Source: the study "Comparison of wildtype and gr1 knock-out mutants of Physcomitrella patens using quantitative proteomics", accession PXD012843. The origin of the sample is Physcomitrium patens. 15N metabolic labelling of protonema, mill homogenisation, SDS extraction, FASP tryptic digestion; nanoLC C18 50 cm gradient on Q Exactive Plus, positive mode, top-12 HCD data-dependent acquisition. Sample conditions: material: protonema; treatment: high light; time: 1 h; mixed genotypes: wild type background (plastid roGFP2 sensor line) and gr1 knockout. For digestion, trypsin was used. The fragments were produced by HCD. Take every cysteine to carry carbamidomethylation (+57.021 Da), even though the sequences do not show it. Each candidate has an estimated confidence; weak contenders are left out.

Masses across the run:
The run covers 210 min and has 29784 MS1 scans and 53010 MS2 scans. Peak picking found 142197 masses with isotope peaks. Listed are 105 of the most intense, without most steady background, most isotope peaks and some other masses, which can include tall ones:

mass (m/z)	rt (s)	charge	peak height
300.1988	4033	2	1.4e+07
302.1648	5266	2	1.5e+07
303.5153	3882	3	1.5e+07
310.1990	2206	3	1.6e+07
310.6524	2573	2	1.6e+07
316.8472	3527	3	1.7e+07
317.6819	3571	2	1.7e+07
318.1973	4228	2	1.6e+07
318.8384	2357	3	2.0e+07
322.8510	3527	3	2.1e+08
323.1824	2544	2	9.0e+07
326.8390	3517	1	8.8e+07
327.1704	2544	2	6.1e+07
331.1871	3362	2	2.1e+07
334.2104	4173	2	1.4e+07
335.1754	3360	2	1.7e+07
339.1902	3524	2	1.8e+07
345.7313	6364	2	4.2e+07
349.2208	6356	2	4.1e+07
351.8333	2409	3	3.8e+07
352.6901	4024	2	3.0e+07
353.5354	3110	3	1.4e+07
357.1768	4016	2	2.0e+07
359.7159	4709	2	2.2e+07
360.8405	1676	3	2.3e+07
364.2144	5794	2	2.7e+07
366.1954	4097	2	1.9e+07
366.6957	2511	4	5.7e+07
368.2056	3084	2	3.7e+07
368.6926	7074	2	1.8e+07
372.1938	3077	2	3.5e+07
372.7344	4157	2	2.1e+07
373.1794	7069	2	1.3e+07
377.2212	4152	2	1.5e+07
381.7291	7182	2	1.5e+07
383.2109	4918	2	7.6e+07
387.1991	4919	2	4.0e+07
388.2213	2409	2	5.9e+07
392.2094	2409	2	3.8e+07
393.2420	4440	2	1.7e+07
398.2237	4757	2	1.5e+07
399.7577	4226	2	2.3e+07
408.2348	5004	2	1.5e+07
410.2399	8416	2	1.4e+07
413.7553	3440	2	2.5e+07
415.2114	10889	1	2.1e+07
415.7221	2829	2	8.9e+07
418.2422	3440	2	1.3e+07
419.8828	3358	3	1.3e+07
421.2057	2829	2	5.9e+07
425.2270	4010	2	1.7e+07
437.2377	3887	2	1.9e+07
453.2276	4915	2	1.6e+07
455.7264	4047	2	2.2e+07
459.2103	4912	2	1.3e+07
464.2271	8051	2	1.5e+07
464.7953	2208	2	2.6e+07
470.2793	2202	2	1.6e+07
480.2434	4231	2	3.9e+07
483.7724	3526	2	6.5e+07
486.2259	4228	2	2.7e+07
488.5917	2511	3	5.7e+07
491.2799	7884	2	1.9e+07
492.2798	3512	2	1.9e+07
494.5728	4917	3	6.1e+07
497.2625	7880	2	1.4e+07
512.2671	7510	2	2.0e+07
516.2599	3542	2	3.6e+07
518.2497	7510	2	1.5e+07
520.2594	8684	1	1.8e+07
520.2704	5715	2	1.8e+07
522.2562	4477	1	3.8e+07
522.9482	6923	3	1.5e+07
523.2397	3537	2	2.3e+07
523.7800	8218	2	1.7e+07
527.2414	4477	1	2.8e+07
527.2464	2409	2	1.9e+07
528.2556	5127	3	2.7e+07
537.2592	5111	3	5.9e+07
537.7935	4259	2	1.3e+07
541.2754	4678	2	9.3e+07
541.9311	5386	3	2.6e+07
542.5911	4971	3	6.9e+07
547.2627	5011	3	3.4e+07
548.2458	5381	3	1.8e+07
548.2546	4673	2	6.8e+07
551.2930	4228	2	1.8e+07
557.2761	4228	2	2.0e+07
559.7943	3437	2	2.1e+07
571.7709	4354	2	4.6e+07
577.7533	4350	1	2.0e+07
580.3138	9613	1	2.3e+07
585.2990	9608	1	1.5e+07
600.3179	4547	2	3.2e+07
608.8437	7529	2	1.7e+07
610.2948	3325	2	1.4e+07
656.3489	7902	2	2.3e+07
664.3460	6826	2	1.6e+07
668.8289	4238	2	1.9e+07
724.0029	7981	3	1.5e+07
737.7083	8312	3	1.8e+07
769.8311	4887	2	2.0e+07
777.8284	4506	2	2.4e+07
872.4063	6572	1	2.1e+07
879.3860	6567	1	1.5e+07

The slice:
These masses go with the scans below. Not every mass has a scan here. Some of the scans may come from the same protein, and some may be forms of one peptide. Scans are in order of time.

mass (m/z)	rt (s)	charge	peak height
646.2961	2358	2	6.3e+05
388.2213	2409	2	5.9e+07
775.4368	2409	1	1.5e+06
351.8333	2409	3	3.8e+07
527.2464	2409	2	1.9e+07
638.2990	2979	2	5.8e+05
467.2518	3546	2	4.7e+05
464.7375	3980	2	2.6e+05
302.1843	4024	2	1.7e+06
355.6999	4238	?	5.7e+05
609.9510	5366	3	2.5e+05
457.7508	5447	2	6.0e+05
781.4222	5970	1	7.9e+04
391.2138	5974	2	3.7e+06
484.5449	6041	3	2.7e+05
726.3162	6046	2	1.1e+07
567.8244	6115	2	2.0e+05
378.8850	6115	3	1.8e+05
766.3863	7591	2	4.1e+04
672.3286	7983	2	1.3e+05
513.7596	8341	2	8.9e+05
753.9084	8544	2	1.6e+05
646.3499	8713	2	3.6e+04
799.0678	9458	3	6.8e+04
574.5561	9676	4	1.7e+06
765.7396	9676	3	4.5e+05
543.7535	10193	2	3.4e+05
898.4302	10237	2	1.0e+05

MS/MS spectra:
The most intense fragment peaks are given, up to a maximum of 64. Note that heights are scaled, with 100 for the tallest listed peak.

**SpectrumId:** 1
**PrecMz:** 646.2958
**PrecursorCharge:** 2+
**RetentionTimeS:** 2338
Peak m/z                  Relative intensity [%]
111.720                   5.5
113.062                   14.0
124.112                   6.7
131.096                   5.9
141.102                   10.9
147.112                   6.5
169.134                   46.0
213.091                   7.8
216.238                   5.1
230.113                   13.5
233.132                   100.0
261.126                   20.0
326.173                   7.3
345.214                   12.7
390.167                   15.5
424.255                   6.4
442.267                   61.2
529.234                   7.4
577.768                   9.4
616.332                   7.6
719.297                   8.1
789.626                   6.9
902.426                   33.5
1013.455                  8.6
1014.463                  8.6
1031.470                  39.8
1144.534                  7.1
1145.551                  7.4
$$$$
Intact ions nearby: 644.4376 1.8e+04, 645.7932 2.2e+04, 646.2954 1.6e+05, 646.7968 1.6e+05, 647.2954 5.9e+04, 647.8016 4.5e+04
Possible identities:
* M[Oxidation]IEGNDSSPPTK 99%
Protein: Uncharacterized protein (LOC112276039, A0A2K1IK79)
Peak labels:
- y1, 147.112
- a2, 233.132
- b2, 261.126
- b3-CH4SO, 326.173
- y3, 345.214
- b3, 390.167
- y4-H2O, 424.255
- y4, 442.267
- y6, 616.332
- y9, 902.426
- y10-H2O, 1013.455
- y10-H2O isotope, 1014.463
- y10, 1031.470
- y11, 1144.534

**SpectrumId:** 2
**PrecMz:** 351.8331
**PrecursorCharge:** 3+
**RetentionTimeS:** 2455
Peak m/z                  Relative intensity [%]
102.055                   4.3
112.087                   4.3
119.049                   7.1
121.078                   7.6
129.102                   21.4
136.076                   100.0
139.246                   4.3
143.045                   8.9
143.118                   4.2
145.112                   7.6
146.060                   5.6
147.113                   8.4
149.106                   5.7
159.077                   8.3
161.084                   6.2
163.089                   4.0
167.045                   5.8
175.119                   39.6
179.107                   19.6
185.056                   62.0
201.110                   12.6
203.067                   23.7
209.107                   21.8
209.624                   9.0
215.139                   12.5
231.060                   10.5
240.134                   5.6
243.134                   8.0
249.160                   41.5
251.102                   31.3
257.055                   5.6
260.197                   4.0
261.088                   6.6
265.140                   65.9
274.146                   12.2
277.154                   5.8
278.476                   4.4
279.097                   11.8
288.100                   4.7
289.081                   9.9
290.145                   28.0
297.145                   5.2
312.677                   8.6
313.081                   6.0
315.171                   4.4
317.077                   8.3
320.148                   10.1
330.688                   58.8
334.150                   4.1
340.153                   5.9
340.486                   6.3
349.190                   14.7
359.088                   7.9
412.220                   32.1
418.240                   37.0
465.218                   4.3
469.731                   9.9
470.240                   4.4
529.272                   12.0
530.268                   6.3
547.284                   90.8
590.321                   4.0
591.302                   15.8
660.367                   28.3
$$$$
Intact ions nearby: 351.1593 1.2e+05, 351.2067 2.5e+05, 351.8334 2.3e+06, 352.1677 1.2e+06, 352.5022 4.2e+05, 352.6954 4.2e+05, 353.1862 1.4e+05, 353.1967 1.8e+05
Possible identities:
* DDYIEKDR 99%
Protein: Ribulose bisphosphate carboxylase large chain (rbcL, P34915)
Peak labels:
- Imm-E, 102.055
- Imm-R-NH3, 112.087
- Imm-Y, 136.076
- y1, 175.119
- y3-NH3(2+), 201.110
- a2, 203.067
- y3(2+), 209.624
- internal IE-CO, 215.139
- b2, 231.060
- internal IE, 243.134
- internal YI-CO, 249.160
- internal DY-CO, 251.102
- y4-H2O(2+), 265.140
- y4(2+), 274.146
- internal YI, 277.154
- internal DY, 279.097
- y2, 290.145
- y5(2+), 330.688
- y6(2+), 412.220
- y3, 418.240
- y7(2+), 469.731
- y4-H2O, 529.272
- y4, 547.284
- y5, 660.367

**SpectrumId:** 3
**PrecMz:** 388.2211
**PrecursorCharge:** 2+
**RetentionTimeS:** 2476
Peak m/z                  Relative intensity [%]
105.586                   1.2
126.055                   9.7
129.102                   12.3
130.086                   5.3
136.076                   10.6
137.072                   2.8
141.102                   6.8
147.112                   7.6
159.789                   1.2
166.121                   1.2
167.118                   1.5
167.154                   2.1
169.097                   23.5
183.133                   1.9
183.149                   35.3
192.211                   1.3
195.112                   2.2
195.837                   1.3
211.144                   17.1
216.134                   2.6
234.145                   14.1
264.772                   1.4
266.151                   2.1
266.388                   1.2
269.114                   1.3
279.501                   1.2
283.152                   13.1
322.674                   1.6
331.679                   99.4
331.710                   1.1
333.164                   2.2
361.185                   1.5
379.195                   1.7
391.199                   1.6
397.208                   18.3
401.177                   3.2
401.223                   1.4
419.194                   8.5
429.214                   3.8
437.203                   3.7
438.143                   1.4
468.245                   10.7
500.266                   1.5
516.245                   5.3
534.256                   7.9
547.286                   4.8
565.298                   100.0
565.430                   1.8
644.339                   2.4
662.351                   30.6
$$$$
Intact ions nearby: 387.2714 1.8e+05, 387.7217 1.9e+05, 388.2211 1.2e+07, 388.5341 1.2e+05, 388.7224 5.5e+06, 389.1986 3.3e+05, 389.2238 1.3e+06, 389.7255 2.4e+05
Possible identities:
* IPPAYSK 99%
Protein: Ribulose bisphosphate carboxylase large chain (rbcL, P34915)
Peak labels:
- y1-H2O, 129.102
- y1-NH3, 130.086
- Imm-Y, 136.076
- internal PA-CO, 141.102
- y1, 147.112
- internal PP-CO, 167.118
- internal PA, 169.097
- a2, 183.149
- internal PP, 195.112
- b2, 211.144
- y2-H2O, 216.134
- y2, 234.145
- internal PPA, 266.151
- y5(2+), 283.152
- y6-H2O(2+), 322.674
- y6(2+), 331.679
- y3-H2O, 379.195
- y3, 397.208
- internal PAYS, 419.194
- internal PPAY, 429.214
- y4, 468.245
- internal PPAYS, 516.245
- y5-H2O, 547.286
- y5, 565.298
- y6-H2O, 644.339
- y6, 662.351

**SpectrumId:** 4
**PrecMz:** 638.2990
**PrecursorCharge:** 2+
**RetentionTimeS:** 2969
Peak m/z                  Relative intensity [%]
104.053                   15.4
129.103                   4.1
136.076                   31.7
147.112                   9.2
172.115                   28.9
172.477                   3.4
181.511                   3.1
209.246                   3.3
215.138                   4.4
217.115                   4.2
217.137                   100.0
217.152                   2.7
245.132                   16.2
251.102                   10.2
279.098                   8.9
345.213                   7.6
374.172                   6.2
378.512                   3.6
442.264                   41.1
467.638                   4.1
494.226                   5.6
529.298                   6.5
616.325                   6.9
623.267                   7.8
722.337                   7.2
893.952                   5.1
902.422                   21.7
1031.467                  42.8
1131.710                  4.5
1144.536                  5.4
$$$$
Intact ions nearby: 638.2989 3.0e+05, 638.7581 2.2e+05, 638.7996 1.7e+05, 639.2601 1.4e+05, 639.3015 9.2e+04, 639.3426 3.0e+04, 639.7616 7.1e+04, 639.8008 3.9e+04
Against scan 1, this peptide measures about 15.99 Da lighter. Recurring here: scan 1's y1, y3, y4, y6, y9, y10 and y11. Moved by the same mass: scan 1's b2 to 245.132, b3 to 374.172.
Possible identities:
* MIEGNDSSPPTK 99%
Protein: Uncharacterized protein (LOC112276039, A0A2K1IK79)
Peak labels:
- Imm-M, 104.053
- y1-H2O, 129.103
- y1, 147.112
- a2, 217.137
- b2, 245.132
- y3, 345.213
- b3, 374.172
- y4, 442.264
- y5, 529.298
- y6, 616.325
- y9, 902.422
- y10, 1031.467
- y11, 1144.536

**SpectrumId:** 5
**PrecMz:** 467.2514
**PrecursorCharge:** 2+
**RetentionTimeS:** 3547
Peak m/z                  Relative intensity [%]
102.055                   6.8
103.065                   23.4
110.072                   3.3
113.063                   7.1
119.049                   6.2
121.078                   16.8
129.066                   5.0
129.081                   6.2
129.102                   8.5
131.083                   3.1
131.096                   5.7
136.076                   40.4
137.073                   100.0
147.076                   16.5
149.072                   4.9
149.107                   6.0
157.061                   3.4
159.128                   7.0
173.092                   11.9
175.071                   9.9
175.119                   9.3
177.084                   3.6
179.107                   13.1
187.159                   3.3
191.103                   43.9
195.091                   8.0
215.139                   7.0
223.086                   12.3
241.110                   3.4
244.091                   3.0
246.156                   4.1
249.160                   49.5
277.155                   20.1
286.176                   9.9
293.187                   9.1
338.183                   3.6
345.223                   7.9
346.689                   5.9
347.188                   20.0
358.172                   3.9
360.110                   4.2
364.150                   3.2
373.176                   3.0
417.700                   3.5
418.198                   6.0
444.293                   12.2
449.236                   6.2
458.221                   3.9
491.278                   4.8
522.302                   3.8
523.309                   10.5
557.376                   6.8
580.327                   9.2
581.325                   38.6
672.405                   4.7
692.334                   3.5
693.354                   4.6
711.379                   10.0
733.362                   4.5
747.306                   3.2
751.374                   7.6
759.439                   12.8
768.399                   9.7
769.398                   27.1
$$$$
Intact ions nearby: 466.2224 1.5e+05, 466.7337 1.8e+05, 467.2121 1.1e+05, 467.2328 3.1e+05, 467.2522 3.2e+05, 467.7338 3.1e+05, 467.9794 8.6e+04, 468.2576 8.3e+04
Possible identities:
* SSSRRGGAR 40%
* SSSAVDVLR 20%
* another sequence or form 40%
Another sequence also explains some of the peaks.
Protein: AP2/ERF domain-containing protein (PHYPA_004177, A0A2K1KTR8), if the peptide is right
Peak labels (best match):
- a2, 147.076
- b2-H2O, 157.061
- b2, 175.071
- y1, 175.119
- b3-H2O, 244.091
- y2, 246.156
- b4, 418.198
- y6, 672.405
- y7, 759.439

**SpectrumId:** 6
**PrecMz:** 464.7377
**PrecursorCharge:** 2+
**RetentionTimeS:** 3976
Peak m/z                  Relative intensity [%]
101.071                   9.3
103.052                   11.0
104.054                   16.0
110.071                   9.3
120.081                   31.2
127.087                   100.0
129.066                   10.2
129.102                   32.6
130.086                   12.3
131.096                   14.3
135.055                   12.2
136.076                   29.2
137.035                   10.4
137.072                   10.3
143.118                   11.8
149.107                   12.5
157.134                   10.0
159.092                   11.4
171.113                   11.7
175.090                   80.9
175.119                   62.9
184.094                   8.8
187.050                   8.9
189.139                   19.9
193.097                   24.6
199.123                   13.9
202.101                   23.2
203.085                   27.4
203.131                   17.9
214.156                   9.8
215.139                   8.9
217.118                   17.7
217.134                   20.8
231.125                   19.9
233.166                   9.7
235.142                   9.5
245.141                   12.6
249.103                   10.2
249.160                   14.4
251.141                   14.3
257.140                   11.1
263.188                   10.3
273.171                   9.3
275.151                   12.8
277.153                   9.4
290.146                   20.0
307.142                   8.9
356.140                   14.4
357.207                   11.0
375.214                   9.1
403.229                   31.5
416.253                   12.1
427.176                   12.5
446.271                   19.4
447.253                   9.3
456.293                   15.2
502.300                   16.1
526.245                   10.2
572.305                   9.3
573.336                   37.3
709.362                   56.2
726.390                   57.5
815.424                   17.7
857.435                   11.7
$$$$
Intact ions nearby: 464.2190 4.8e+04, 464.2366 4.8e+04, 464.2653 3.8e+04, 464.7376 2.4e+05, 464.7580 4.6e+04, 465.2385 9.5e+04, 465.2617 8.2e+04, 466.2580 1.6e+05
Possible identities:
* AMH[Oxidation]AVLDR 95%
Protein: Ribulose bisphosphate carboxylase large chain (rbcL, P34915)
Peak labels:
- Imm-M, 104.054
- Imm-H, 110.071
- a2, 175.090
- y1, 175.119
- b2, 203.085
- y2, 290.146
- b3, 356.140
- y3, 403.229
- b4, 427.176
- y4, 502.300
- b5, 526.245
- y5, 573.336
- y6-NH3, 709.362
- y6, 726.390
- y7, 857.435

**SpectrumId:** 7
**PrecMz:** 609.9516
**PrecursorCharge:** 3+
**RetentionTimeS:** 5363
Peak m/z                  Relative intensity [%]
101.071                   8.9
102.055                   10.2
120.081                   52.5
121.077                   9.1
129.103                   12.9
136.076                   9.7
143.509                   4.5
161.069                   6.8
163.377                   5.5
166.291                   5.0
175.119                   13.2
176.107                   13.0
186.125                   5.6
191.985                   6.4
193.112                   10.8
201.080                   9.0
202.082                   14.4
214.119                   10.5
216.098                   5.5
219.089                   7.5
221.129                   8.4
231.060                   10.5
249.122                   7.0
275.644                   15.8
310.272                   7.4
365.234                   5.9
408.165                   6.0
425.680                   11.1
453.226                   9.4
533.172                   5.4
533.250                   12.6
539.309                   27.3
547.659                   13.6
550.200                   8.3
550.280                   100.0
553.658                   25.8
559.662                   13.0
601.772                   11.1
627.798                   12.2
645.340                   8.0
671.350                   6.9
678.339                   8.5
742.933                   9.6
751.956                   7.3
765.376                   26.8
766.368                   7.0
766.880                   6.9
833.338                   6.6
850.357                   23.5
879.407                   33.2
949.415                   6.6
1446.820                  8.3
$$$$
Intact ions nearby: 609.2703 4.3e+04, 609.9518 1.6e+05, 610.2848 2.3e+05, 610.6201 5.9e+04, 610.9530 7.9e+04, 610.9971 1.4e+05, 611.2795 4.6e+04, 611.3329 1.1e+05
Possible identities:
* FTKDDENVNSQPFMR 99%
Protein: Ribulose bisphosphate carboxylase large chain (rbcL, P34915)
Peak labels:
- Imm-Q, 101.071
- Imm-E, 102.055
- Imm-F, 120.081
- y1, 175.119
- internal NV-CO, 186.125
- internal NS, 202.082
- internal NV, 214.119
- internal SQ, 216.098
- a2, 221.129
- internal DD, 231.060
- b2, 249.122
- y4(2+), 275.644
- b7(2+), 425.680
- y3, 453.226
- y4-NH3, 533.250
- y4, 550.280
- y5, 678.339
- y6, 765.376
- b7-NH3, 833.338
- b7, 850.357
- y7, 879.407
- b8, 949.415

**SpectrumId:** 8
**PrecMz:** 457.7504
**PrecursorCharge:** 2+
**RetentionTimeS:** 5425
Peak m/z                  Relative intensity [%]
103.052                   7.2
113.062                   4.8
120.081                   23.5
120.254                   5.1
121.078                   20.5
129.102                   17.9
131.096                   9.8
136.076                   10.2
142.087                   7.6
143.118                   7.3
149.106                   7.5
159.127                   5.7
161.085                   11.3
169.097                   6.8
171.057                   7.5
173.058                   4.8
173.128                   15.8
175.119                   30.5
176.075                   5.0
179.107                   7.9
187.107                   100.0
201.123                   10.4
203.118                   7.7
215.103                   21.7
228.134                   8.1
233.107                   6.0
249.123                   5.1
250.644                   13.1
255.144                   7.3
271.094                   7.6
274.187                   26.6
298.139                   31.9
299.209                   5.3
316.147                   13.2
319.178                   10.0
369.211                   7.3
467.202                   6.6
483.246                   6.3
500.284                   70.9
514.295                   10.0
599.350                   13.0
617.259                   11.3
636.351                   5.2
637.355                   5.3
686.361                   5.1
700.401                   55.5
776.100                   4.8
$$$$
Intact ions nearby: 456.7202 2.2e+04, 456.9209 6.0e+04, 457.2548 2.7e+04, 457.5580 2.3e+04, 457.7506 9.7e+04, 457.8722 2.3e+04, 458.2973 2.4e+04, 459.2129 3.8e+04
Possible identities:
* DVTVPEVR 99%
Protein: Large ribosomal subunit protein bL9c (PHYPA_000220, A0A2K1L6Y2)
Peak labels:
- internal VT-CO, 173.128
- y1, 175.119
- a2, 187.107
- internal VT, 201.123
- b2, 215.103
- y4(2+), 250.644
- y2, 274.187
- b3-H2O, 298.139
- b3, 316.147
- y4, 500.284
- y5, 599.350
- y6, 700.401

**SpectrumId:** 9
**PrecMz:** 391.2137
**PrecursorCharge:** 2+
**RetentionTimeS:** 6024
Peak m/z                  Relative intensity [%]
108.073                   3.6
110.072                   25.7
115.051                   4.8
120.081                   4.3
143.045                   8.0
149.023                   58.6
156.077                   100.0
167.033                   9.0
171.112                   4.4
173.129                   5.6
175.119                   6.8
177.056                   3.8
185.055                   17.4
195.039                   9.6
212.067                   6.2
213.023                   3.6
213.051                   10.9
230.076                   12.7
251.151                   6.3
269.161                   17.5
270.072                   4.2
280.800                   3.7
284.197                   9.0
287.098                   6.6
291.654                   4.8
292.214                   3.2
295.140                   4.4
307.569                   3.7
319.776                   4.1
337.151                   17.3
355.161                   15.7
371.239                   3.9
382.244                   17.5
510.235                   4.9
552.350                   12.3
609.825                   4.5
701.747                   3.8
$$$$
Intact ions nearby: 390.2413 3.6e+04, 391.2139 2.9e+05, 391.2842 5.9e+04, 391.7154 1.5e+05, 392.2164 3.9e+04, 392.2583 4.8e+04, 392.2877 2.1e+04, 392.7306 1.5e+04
Possible identities:
* DNGLLLH 98%
Protein: Ribulose bisphosphate carboxylase large chain (rbcL, P34915)
Peak labels:
- Imm-H, 110.072
- y1, 156.077
- internal GL, 171.112
- b2-H2O, 212.067
- b2-NH3, 213.051
- b2, 230.076
- y2-H2O, 251.151
- y2, 269.161
- b3-NH3, 270.072
- internal GLL, 284.197
- b3, 287.098
- y3, 382.244
- y5, 552.350

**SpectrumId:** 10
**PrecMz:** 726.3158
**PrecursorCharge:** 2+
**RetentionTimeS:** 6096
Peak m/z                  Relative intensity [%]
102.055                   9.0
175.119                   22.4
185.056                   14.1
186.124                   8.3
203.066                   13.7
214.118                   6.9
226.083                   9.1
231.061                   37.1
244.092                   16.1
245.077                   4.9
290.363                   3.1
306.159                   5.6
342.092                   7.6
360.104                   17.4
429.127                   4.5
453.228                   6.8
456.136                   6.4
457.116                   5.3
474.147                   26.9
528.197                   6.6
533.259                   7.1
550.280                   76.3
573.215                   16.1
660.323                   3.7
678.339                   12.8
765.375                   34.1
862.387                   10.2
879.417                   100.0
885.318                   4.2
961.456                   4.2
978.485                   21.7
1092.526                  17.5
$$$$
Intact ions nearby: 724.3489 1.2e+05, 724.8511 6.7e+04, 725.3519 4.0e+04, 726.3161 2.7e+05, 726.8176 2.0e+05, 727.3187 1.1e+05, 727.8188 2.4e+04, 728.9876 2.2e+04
Relative to scan 7, the neutral mass is about 376.22 Da lighter. The peaks in common include scan 7's y1, y3, y4, y5, y6 and y7. Shifted by that mass: scan 7's b7 to 474.147 (b4 here).
Possible identities:
* DDENVNSQPFMR 99%
Protein: Ribulose bisphosphate carboxylase large chain (rbcL, P34915)
Peak labels:
- Imm-E, 102.055
- y1, 175.119
- internal NV-CO, 186.124
- a2, 203.066
- internal NV, 214.118
- internal EN-H2O, 226.083
- b2, 231.061
- internal EN, 244.092
- internal DE, 245.077
- y2, 306.159
- b3-H2O, 342.092
- b3, 360.104
- y3, 453.228
- b4-H2O, 456.136
- b4-NH3, 457.116
- b4, 474.147
- y4-NH3, 533.259
- y4, 550.280
- b5, 573.215
- y5, 678.339
- y6, 765.375
- y7-NH3, 862.387
- y7, 879.417
- b8-NH3, 885.318
- y8-NH3, 961.456
- y8, 978.485
- y9, 1092.526

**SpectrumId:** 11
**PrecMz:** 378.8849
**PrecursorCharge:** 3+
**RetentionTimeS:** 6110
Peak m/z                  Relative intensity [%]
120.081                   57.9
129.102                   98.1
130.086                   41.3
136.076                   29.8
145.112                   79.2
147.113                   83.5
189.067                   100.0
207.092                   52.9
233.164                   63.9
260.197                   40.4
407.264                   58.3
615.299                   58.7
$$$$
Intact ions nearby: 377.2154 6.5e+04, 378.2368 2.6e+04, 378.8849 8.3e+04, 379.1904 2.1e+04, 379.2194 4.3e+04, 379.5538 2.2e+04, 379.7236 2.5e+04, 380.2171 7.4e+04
Possible identities:
* KLEEDIFIK 99%
Protein: Hyaluronan/mRNA-binding protein domain-containing protein (LOC112284872, A9SND7)
Peak labels:
- Imm-F, 120.081
- y1-H2O, 129.102
- y1-NH3, 130.086
- y1, 147.113
- y2, 260.197
- y3, 407.264
- b5, 615.299

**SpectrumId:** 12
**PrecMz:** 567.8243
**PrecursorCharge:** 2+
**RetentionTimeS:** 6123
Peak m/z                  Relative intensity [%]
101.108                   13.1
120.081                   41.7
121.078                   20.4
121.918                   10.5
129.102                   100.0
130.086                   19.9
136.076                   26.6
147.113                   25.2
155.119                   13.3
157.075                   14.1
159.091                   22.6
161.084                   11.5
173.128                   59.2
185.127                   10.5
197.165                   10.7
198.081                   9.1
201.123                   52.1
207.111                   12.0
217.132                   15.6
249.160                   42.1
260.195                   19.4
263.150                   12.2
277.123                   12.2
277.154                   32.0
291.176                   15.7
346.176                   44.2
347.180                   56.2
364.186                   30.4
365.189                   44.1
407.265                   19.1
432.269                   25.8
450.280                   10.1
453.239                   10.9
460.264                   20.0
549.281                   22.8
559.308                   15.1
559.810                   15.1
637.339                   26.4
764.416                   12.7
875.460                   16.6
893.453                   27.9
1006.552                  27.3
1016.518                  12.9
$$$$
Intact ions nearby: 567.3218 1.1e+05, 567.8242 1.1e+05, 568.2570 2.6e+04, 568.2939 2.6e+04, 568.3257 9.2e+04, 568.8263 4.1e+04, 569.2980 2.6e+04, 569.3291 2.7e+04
Same neutral mass as scan 11, at another charge and at about the same time. Recurring here: scan 11's y1, y2 and y3.
Possible identities:
* KLEEDIFIK 99%
Protein: Hyaluronan/mRNA-binding protein domain-containing protein (LOC112284872, A9SND7)
Peak labels:
- a1, 101.108
- Imm-F, 120.081
- y1-H2O, 129.102
- y1-NH3, 130.086
- y1, 147.113
- y2, 260.195
- y3, 407.265
- precursor-NH3(2+), 559.308
- precursor-NH3(2+) isotope, 559.810
- y6, 764.416
- b7, 875.460
- y7, 893.453
- y8, 1006.552

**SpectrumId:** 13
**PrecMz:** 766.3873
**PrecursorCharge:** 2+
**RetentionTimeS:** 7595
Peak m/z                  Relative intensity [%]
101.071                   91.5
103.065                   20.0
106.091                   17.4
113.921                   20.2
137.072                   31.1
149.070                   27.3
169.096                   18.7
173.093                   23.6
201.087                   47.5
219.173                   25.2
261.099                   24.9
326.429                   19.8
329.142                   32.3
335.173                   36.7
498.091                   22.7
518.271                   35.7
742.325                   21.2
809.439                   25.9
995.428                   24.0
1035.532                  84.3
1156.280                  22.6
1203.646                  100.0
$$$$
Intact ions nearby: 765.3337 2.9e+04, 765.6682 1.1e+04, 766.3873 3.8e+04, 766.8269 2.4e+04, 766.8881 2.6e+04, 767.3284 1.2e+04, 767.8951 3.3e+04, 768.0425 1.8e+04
Possible identities:
* AEQPAPELDGYLTK 90%
Protein: Uncharacterized protein (LOC112282516, A9TPY0)
Peak labels:
- Imm-Q, 101.071
- internal PA, 169.096
- a2, 173.093
- b2, 201.087
- b3, 329.142
- y9(2+), 518.271
- y7, 809.439
- y9, 1035.532

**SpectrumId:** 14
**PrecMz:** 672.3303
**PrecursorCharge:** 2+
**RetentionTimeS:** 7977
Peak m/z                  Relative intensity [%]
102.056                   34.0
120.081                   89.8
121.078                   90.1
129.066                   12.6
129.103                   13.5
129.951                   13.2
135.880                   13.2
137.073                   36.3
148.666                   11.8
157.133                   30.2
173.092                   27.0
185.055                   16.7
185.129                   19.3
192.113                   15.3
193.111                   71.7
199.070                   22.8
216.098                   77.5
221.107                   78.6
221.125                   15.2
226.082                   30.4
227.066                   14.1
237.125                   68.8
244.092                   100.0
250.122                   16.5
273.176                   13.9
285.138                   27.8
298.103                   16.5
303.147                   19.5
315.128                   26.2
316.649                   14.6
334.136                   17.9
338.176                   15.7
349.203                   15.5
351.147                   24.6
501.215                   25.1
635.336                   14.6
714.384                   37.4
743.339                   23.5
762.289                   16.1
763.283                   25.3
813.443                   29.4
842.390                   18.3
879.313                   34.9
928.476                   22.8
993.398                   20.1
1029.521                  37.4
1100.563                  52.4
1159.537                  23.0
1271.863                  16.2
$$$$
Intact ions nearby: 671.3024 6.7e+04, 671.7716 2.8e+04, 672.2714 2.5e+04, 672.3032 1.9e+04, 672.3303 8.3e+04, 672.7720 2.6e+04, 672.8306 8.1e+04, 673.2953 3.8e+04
Possible identities:
* NEATDVFFATTK 99%
Protein: a variant or close relative of Coatomer subunit gamma (LOC112278407, A9TP01)
Peak labels:
- Imm-E, 102.056
- Imm-F, 120.081
- y1-H2O, 129.103
- a2, 216.098
- b2-H2O, 226.082
- b2-NH3, 227.066
- b2, 244.092
- b3-NH3, 298.103
- b3, 315.128
- y3, 349.203
- y6, 714.384
- y7, 813.443
- y8, 928.476
- y9, 1029.521
- y10, 1100.563

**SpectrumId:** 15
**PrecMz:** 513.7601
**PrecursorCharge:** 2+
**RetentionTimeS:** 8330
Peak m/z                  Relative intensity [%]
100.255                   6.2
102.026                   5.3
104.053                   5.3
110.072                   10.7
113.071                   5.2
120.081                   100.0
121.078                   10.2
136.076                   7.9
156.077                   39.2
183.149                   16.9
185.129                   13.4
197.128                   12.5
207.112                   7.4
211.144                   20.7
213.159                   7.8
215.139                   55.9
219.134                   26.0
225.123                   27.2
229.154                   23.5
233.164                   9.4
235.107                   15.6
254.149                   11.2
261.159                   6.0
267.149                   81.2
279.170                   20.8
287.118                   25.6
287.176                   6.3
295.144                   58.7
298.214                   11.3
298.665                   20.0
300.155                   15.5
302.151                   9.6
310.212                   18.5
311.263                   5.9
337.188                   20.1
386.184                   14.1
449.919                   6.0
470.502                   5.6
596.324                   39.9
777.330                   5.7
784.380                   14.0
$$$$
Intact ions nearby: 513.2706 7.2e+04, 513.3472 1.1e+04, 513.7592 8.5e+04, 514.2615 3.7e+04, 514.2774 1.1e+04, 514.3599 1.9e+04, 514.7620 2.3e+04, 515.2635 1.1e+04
Possible identities:
* ELGMPIVMH 99%
Protein: Ribulose bisphosphate carboxylase large chain (rbcL, P34915)
Peak labels:
- Imm-M, 104.053
- Imm-H, 110.072
- y1, 156.077
- a2, 215.139
- b2-H2O, 225.123
- y2, 287.118
- y5(2+), 298.665
- b3, 300.155
- internal LGM, 302.151
- internal PIV, 310.212
- y3, 386.184
- y5, 596.324
- y7, 784.380

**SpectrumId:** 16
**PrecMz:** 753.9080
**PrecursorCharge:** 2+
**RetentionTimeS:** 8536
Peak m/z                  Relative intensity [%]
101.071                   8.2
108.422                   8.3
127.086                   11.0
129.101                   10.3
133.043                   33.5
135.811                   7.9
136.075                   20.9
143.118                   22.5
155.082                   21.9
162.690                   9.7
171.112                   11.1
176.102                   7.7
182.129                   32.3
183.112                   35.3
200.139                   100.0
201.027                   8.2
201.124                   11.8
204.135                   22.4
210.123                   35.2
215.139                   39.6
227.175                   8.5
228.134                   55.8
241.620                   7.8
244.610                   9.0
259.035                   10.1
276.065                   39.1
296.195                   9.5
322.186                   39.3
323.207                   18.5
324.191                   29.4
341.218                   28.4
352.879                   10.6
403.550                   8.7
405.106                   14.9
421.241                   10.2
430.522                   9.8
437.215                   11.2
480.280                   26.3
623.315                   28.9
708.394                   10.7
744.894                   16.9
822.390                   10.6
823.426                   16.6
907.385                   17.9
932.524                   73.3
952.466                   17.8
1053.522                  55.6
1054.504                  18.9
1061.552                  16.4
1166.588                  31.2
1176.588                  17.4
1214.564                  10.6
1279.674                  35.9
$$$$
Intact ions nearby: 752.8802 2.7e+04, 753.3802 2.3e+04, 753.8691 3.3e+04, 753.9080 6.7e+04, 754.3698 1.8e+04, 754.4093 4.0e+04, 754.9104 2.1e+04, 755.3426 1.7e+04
Possible identities:
* QVILTEDVEYLGK 99%
Protein: Large ribosomal subunit protein bL9c (PHYPA_000220, A0A2K1L6Y2)
Peak labels:
- a1, 101.071
- y1-H2O, 129.101
- Imm-Y, 136.075
- internal LG-CO, 143.118
- internal LG, 171.112
- a2, 200.139
- y2, 204.135
- b2-H2O, 210.123
- internal LT, 215.139
- internal IL, 227.175
- b2, 228.134
- b3-H2O, 323.207
- b3-NH3, 324.191
- b3, 341.218
- y4, 480.280
- y6, 708.394
- precursor-H2O(2+), 744.894
- y7, 823.426
- y8, 952.466
- y9, 1053.522
- y10, 1166.588
- y11, 1279.674

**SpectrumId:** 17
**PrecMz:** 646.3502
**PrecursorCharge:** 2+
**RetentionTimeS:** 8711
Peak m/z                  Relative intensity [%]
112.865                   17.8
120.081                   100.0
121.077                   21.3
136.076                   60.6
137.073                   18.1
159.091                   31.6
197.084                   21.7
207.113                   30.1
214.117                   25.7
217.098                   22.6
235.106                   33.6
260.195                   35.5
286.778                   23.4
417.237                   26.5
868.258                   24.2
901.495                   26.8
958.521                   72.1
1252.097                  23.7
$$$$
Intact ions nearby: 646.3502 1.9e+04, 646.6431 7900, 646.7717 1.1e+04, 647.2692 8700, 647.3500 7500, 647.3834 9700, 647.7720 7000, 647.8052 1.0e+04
Possible identities:
* FSVGGLGDVAEIK 90%
Protein: Lon protease homolog, mitochondrial (LOC112290438, A0A2K1JLT2)
Peak labels:
- Imm-F, 120.081
- a2, 207.113
- internal VGG, 214.117
- b2-H2O, 217.098
- b2, 235.106
- y2, 260.195
- y9, 901.495
- y10, 958.521

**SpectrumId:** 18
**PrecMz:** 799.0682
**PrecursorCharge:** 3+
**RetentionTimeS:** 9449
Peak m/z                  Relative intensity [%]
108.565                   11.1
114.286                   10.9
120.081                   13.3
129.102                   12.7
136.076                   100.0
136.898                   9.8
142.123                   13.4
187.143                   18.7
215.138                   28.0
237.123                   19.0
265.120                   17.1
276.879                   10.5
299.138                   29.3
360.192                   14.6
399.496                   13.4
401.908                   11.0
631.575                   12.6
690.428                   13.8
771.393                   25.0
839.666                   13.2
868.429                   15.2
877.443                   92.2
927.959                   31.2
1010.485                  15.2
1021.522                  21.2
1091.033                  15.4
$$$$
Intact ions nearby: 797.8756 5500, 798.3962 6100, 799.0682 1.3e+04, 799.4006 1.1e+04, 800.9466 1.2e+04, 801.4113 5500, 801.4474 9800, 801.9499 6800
Possible identities:
* LTYYTPDYQTKDTDILAAFR 90%
Protein: Ribulose bisphosphate carboxylase large chain (rbcL, P34915)
Peak labels:
- Imm-F, 120.081
- Imm-Y, 136.076
- a2, 187.143
- b2, 215.138
- internal TY-CO, 237.123
- internal TY, 265.120
- b3-H2O, 360.192
- y6, 690.428
- y13(2+), 771.393
- y15-H2O(2+), 868.429
- y15(2+), 877.443
- y16(2+), 927.959
- y9, 1021.522
- y18(2+), 1091.033

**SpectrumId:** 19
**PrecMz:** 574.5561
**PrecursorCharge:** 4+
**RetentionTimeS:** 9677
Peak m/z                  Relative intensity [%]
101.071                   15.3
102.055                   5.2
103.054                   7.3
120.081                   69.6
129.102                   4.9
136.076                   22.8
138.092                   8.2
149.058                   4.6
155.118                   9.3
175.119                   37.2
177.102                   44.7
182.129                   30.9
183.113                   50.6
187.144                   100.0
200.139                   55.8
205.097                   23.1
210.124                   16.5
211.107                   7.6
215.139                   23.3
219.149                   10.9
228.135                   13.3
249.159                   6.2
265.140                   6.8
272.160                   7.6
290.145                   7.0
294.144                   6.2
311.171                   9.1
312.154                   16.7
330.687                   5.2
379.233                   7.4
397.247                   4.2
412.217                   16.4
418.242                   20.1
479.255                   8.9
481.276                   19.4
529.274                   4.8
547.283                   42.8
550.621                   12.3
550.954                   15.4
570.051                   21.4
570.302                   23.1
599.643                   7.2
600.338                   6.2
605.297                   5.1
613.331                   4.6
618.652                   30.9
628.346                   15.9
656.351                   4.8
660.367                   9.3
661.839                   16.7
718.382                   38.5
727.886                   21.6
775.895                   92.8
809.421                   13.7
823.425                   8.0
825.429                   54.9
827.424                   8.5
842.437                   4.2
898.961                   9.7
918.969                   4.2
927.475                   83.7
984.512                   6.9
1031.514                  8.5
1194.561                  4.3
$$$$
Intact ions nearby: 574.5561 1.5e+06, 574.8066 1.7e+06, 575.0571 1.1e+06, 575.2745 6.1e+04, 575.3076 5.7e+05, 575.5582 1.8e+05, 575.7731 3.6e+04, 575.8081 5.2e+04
Compared with scan 2, the neutral mass is about 1241.72 Da heavier. Shared peaks include scan 2's y1, y2, y3, y4, y5, y5(2+) and y6(2+).
Possible identities:
* QVTLGFVDLLRDDYIEKDR 99%
Protein: Ribulose bisphosphate carboxylase large chain (rbcL, P34915)
Peak labels:
- a1, 101.071
- Imm-E, 102.055
- Imm-F, 120.081
- Imm-Y, 136.076
- y1, 175.119
- internal GF-CO, 177.102
- internal TL-CO, 187.144
- a2, 200.139
- internal GF, 205.097
- b2-H2O, 210.124
- b2-NH3, 211.107
- internal TL, 215.139
- b2, 228.135
- y4-H2O(2+), 265.140
- internal TLG, 272.160
- y2, 290.145
- b3-H2O, 311.171
- b3-NH3, 312.154
- y5(2+), 330.687
- y6(2+), 412.217
- y3, 418.242
- y11(3+), 479.255
- b5-H2O, 481.276
- y4-H2O, 529.274
- y4, 547.283
- y13(3+), 550.621
- y13(3+) isotope, 550.954
- precursor-H2O(4+), 570.051
- precursor-NH3(4+), 570.302
- y14(3+), 599.643
- y9(2+), 605.297
- y15(3+), 618.652
- b6-H2O, 628.346
- y16(3+), 656.351
- y5, 660.367
- y10(2+), 661.839
- y11(2+), 718.382
- b13-H2O(2+), 727.886
- y12(2+), 775.895
- b14-H2O(2+), 809.421
- y6, 823.425
- y13(2+), 825.429
- b8-H2O, 842.437
- y14(2+), 898.961
- y15-NH3(2+), 918.969
- y15(2+), 927.475

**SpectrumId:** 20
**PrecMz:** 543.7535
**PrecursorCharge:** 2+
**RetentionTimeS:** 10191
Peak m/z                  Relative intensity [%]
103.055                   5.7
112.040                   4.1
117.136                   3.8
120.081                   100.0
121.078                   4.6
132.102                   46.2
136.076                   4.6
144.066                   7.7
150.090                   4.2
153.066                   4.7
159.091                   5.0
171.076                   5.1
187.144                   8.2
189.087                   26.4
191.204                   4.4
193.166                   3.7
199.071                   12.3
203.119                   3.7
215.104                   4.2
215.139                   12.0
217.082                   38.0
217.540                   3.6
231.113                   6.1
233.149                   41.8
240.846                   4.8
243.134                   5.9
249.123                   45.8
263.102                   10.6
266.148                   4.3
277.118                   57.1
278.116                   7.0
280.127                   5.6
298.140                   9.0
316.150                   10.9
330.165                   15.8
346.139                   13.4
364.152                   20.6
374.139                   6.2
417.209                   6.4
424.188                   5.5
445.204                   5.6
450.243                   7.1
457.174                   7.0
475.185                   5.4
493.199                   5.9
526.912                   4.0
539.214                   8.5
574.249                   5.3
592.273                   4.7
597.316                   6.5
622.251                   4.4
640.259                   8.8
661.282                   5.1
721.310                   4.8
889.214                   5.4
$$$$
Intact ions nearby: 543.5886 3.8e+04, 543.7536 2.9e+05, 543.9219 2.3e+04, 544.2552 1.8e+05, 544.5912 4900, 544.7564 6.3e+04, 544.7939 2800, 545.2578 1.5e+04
Possible identities:
* FEFDTVDTL 99%
Protein: Ribulose bisphosphate carboxylase large chain (rbcL, P34915)
Peak labels:
- Imm-F, 120.081
- y1, 132.102
- internal DT-CO, 189.087
- internal DT-H2O, 199.071
- internal VD, 215.104
- y2-H2O, 215.139
- internal DT, 217.082
- y2, 233.149
- a2, 249.123
- internal FD, 263.102
- b2, 277.118
- internal DTV-H2O, 298.140
- internal DTV, 316.150
- y3-H2O, 330.165
- internal FDT-H2O, 346.139
- internal FDT, 364.152
- b3, 424.188
- b4, 539.214
- b5-H2O, 622.251
- b5, 640.259
- b6-H2O, 721.310

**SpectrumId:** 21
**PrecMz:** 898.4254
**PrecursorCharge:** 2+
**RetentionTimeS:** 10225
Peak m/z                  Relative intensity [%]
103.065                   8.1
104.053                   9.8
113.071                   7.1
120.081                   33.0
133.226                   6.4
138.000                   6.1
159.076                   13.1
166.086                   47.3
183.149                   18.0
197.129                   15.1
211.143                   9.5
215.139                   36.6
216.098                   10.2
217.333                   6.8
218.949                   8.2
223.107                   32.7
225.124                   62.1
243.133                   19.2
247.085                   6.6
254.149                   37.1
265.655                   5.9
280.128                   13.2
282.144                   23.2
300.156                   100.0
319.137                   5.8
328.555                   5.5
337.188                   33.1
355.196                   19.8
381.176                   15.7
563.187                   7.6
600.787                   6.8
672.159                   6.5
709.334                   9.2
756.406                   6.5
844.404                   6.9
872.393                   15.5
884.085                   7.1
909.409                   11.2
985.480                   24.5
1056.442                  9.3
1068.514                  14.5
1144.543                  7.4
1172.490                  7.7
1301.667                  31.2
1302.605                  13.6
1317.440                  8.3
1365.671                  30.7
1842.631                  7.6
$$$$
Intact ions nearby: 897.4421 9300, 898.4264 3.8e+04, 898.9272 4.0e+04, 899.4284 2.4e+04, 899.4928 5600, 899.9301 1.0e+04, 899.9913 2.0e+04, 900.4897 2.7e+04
Possible identities:
* ELGMPIVM[Oxidation]HDYLTGGF 99%
Protein: Ribulose bisphosphate carboxylase large chain (rbcL, P34915)
Peak labels:
- Imm-M, 104.053
- Imm-F, 120.081
- internal TG, 159.076
- y1, 166.086
- internal PI-CO, 183.149
- internal PI, 211.143
- a2, 215.139
- internal TGG, 216.098
- y2, 223.107
- b2-H2O, 225.124
- b2, 243.133
- y3, 280.128
- b3-H2O, 282.144
- b3, 300.156
- y4, 381.176
- internal M[Oxidation]HDY, 563.187
- internal PIVM[Oxidation]HD, 709.334
- y8, 909.409
- y9, 1056.442

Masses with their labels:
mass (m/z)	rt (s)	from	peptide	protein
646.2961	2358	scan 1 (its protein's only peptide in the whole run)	M[Oxidation]IEGNDSSPPTK	Uncharacterized protein (A0A2K1IK79) (rests on one peptide)
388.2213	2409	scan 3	IPPAYSK	rbcL
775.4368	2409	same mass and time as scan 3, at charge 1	IPPAYSK	rbcL
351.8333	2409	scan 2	DDYIEKDR	rbcL
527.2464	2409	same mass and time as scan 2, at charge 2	DDYIEKDR	rbcL
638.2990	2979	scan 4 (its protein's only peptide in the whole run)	MIEGNDSSPPTK	Uncharacterized protein (A0A2K1IK79) (rests on one peptide)
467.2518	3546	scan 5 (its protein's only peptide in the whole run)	SSSRRGGAR (only a guess)	AP2/ERF domain-containing protein (A0A2K1KTR8), if the peptide is right (rests on one peptide)
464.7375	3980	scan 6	AMH[Oxidation]AVLDR	rbcL
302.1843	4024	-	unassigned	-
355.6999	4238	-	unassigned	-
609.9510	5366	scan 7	FTKDDENVNSQPFMR	rbcL
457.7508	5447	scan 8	DVTVPEVR	Large ribosomal subunit protein bL9c (A0A2K1L6Y2)
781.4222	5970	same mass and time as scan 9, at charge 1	DNGLLLH	rbcL
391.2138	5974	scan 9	DNGLLLH	rbcL
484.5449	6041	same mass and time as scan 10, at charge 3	DDENVNSQPFMR	rbcL
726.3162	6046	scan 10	DDENVNSQPFMR	rbcL
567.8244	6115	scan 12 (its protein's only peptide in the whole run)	KLEEDIFIK	Hyaluronan/mRNA-binding protein domain-containing protein (A9SND7) (rests on one peptide)
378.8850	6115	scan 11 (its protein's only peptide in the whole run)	KLEEDIFIK	Hyaluronan/mRNA-binding protein domain-containing protein (A9SND7) (rests on one peptide)
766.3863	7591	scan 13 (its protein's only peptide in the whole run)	AEQPAPELDGYLTK	Uncharacterized protein (A9TPY0) (rests on one peptide)
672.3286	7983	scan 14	NEATDVFFATTK	a variant or close relative of Coatomer subunit gamma (A9TP01)
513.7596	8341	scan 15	ELGMPIVMH	rbcL
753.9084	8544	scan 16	QVILTEDVEYLGK	Large ribosomal subunit protein bL9c (A0A2K1L6Y2)
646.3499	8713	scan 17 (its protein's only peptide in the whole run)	FSVGGLGDVAEIK	Lon protease homolog, mitochondrial (A0A2K1JLT2) (rests on one peptide)
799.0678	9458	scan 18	LTYYTPDYQTKDTDILAAFR	rbcL
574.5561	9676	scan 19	QVTLGFVDLLRDDYIEKDR	rbcL
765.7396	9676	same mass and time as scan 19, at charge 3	QVTLGFVDLLRDDYIEKDR	rbcL
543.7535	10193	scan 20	FEFDTVDTL	rbcL
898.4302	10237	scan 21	ELGMPIVM[Oxidation]HDYLTGGF	rbcL

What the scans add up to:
- Scans 2, 3, 6, 7, 9, 10, 15, 18, 19, 20 and 21: 11 peptides of Ribulose bisphosphate carboxylase large chain (rbcL, P34915). These scans cover residues 22-41, 140-146, 199-213, 259-274, 286-292, 296-303, 340-358 and 467-475 of its 475 residues.
- Scans 8 and 16: 2 peptides of Large ribosomal subunit protein bL9c (PHYPA_000220, A0A2K1L6Y2). These scans cover residues 59-71 and 173-180 of its 206 residues.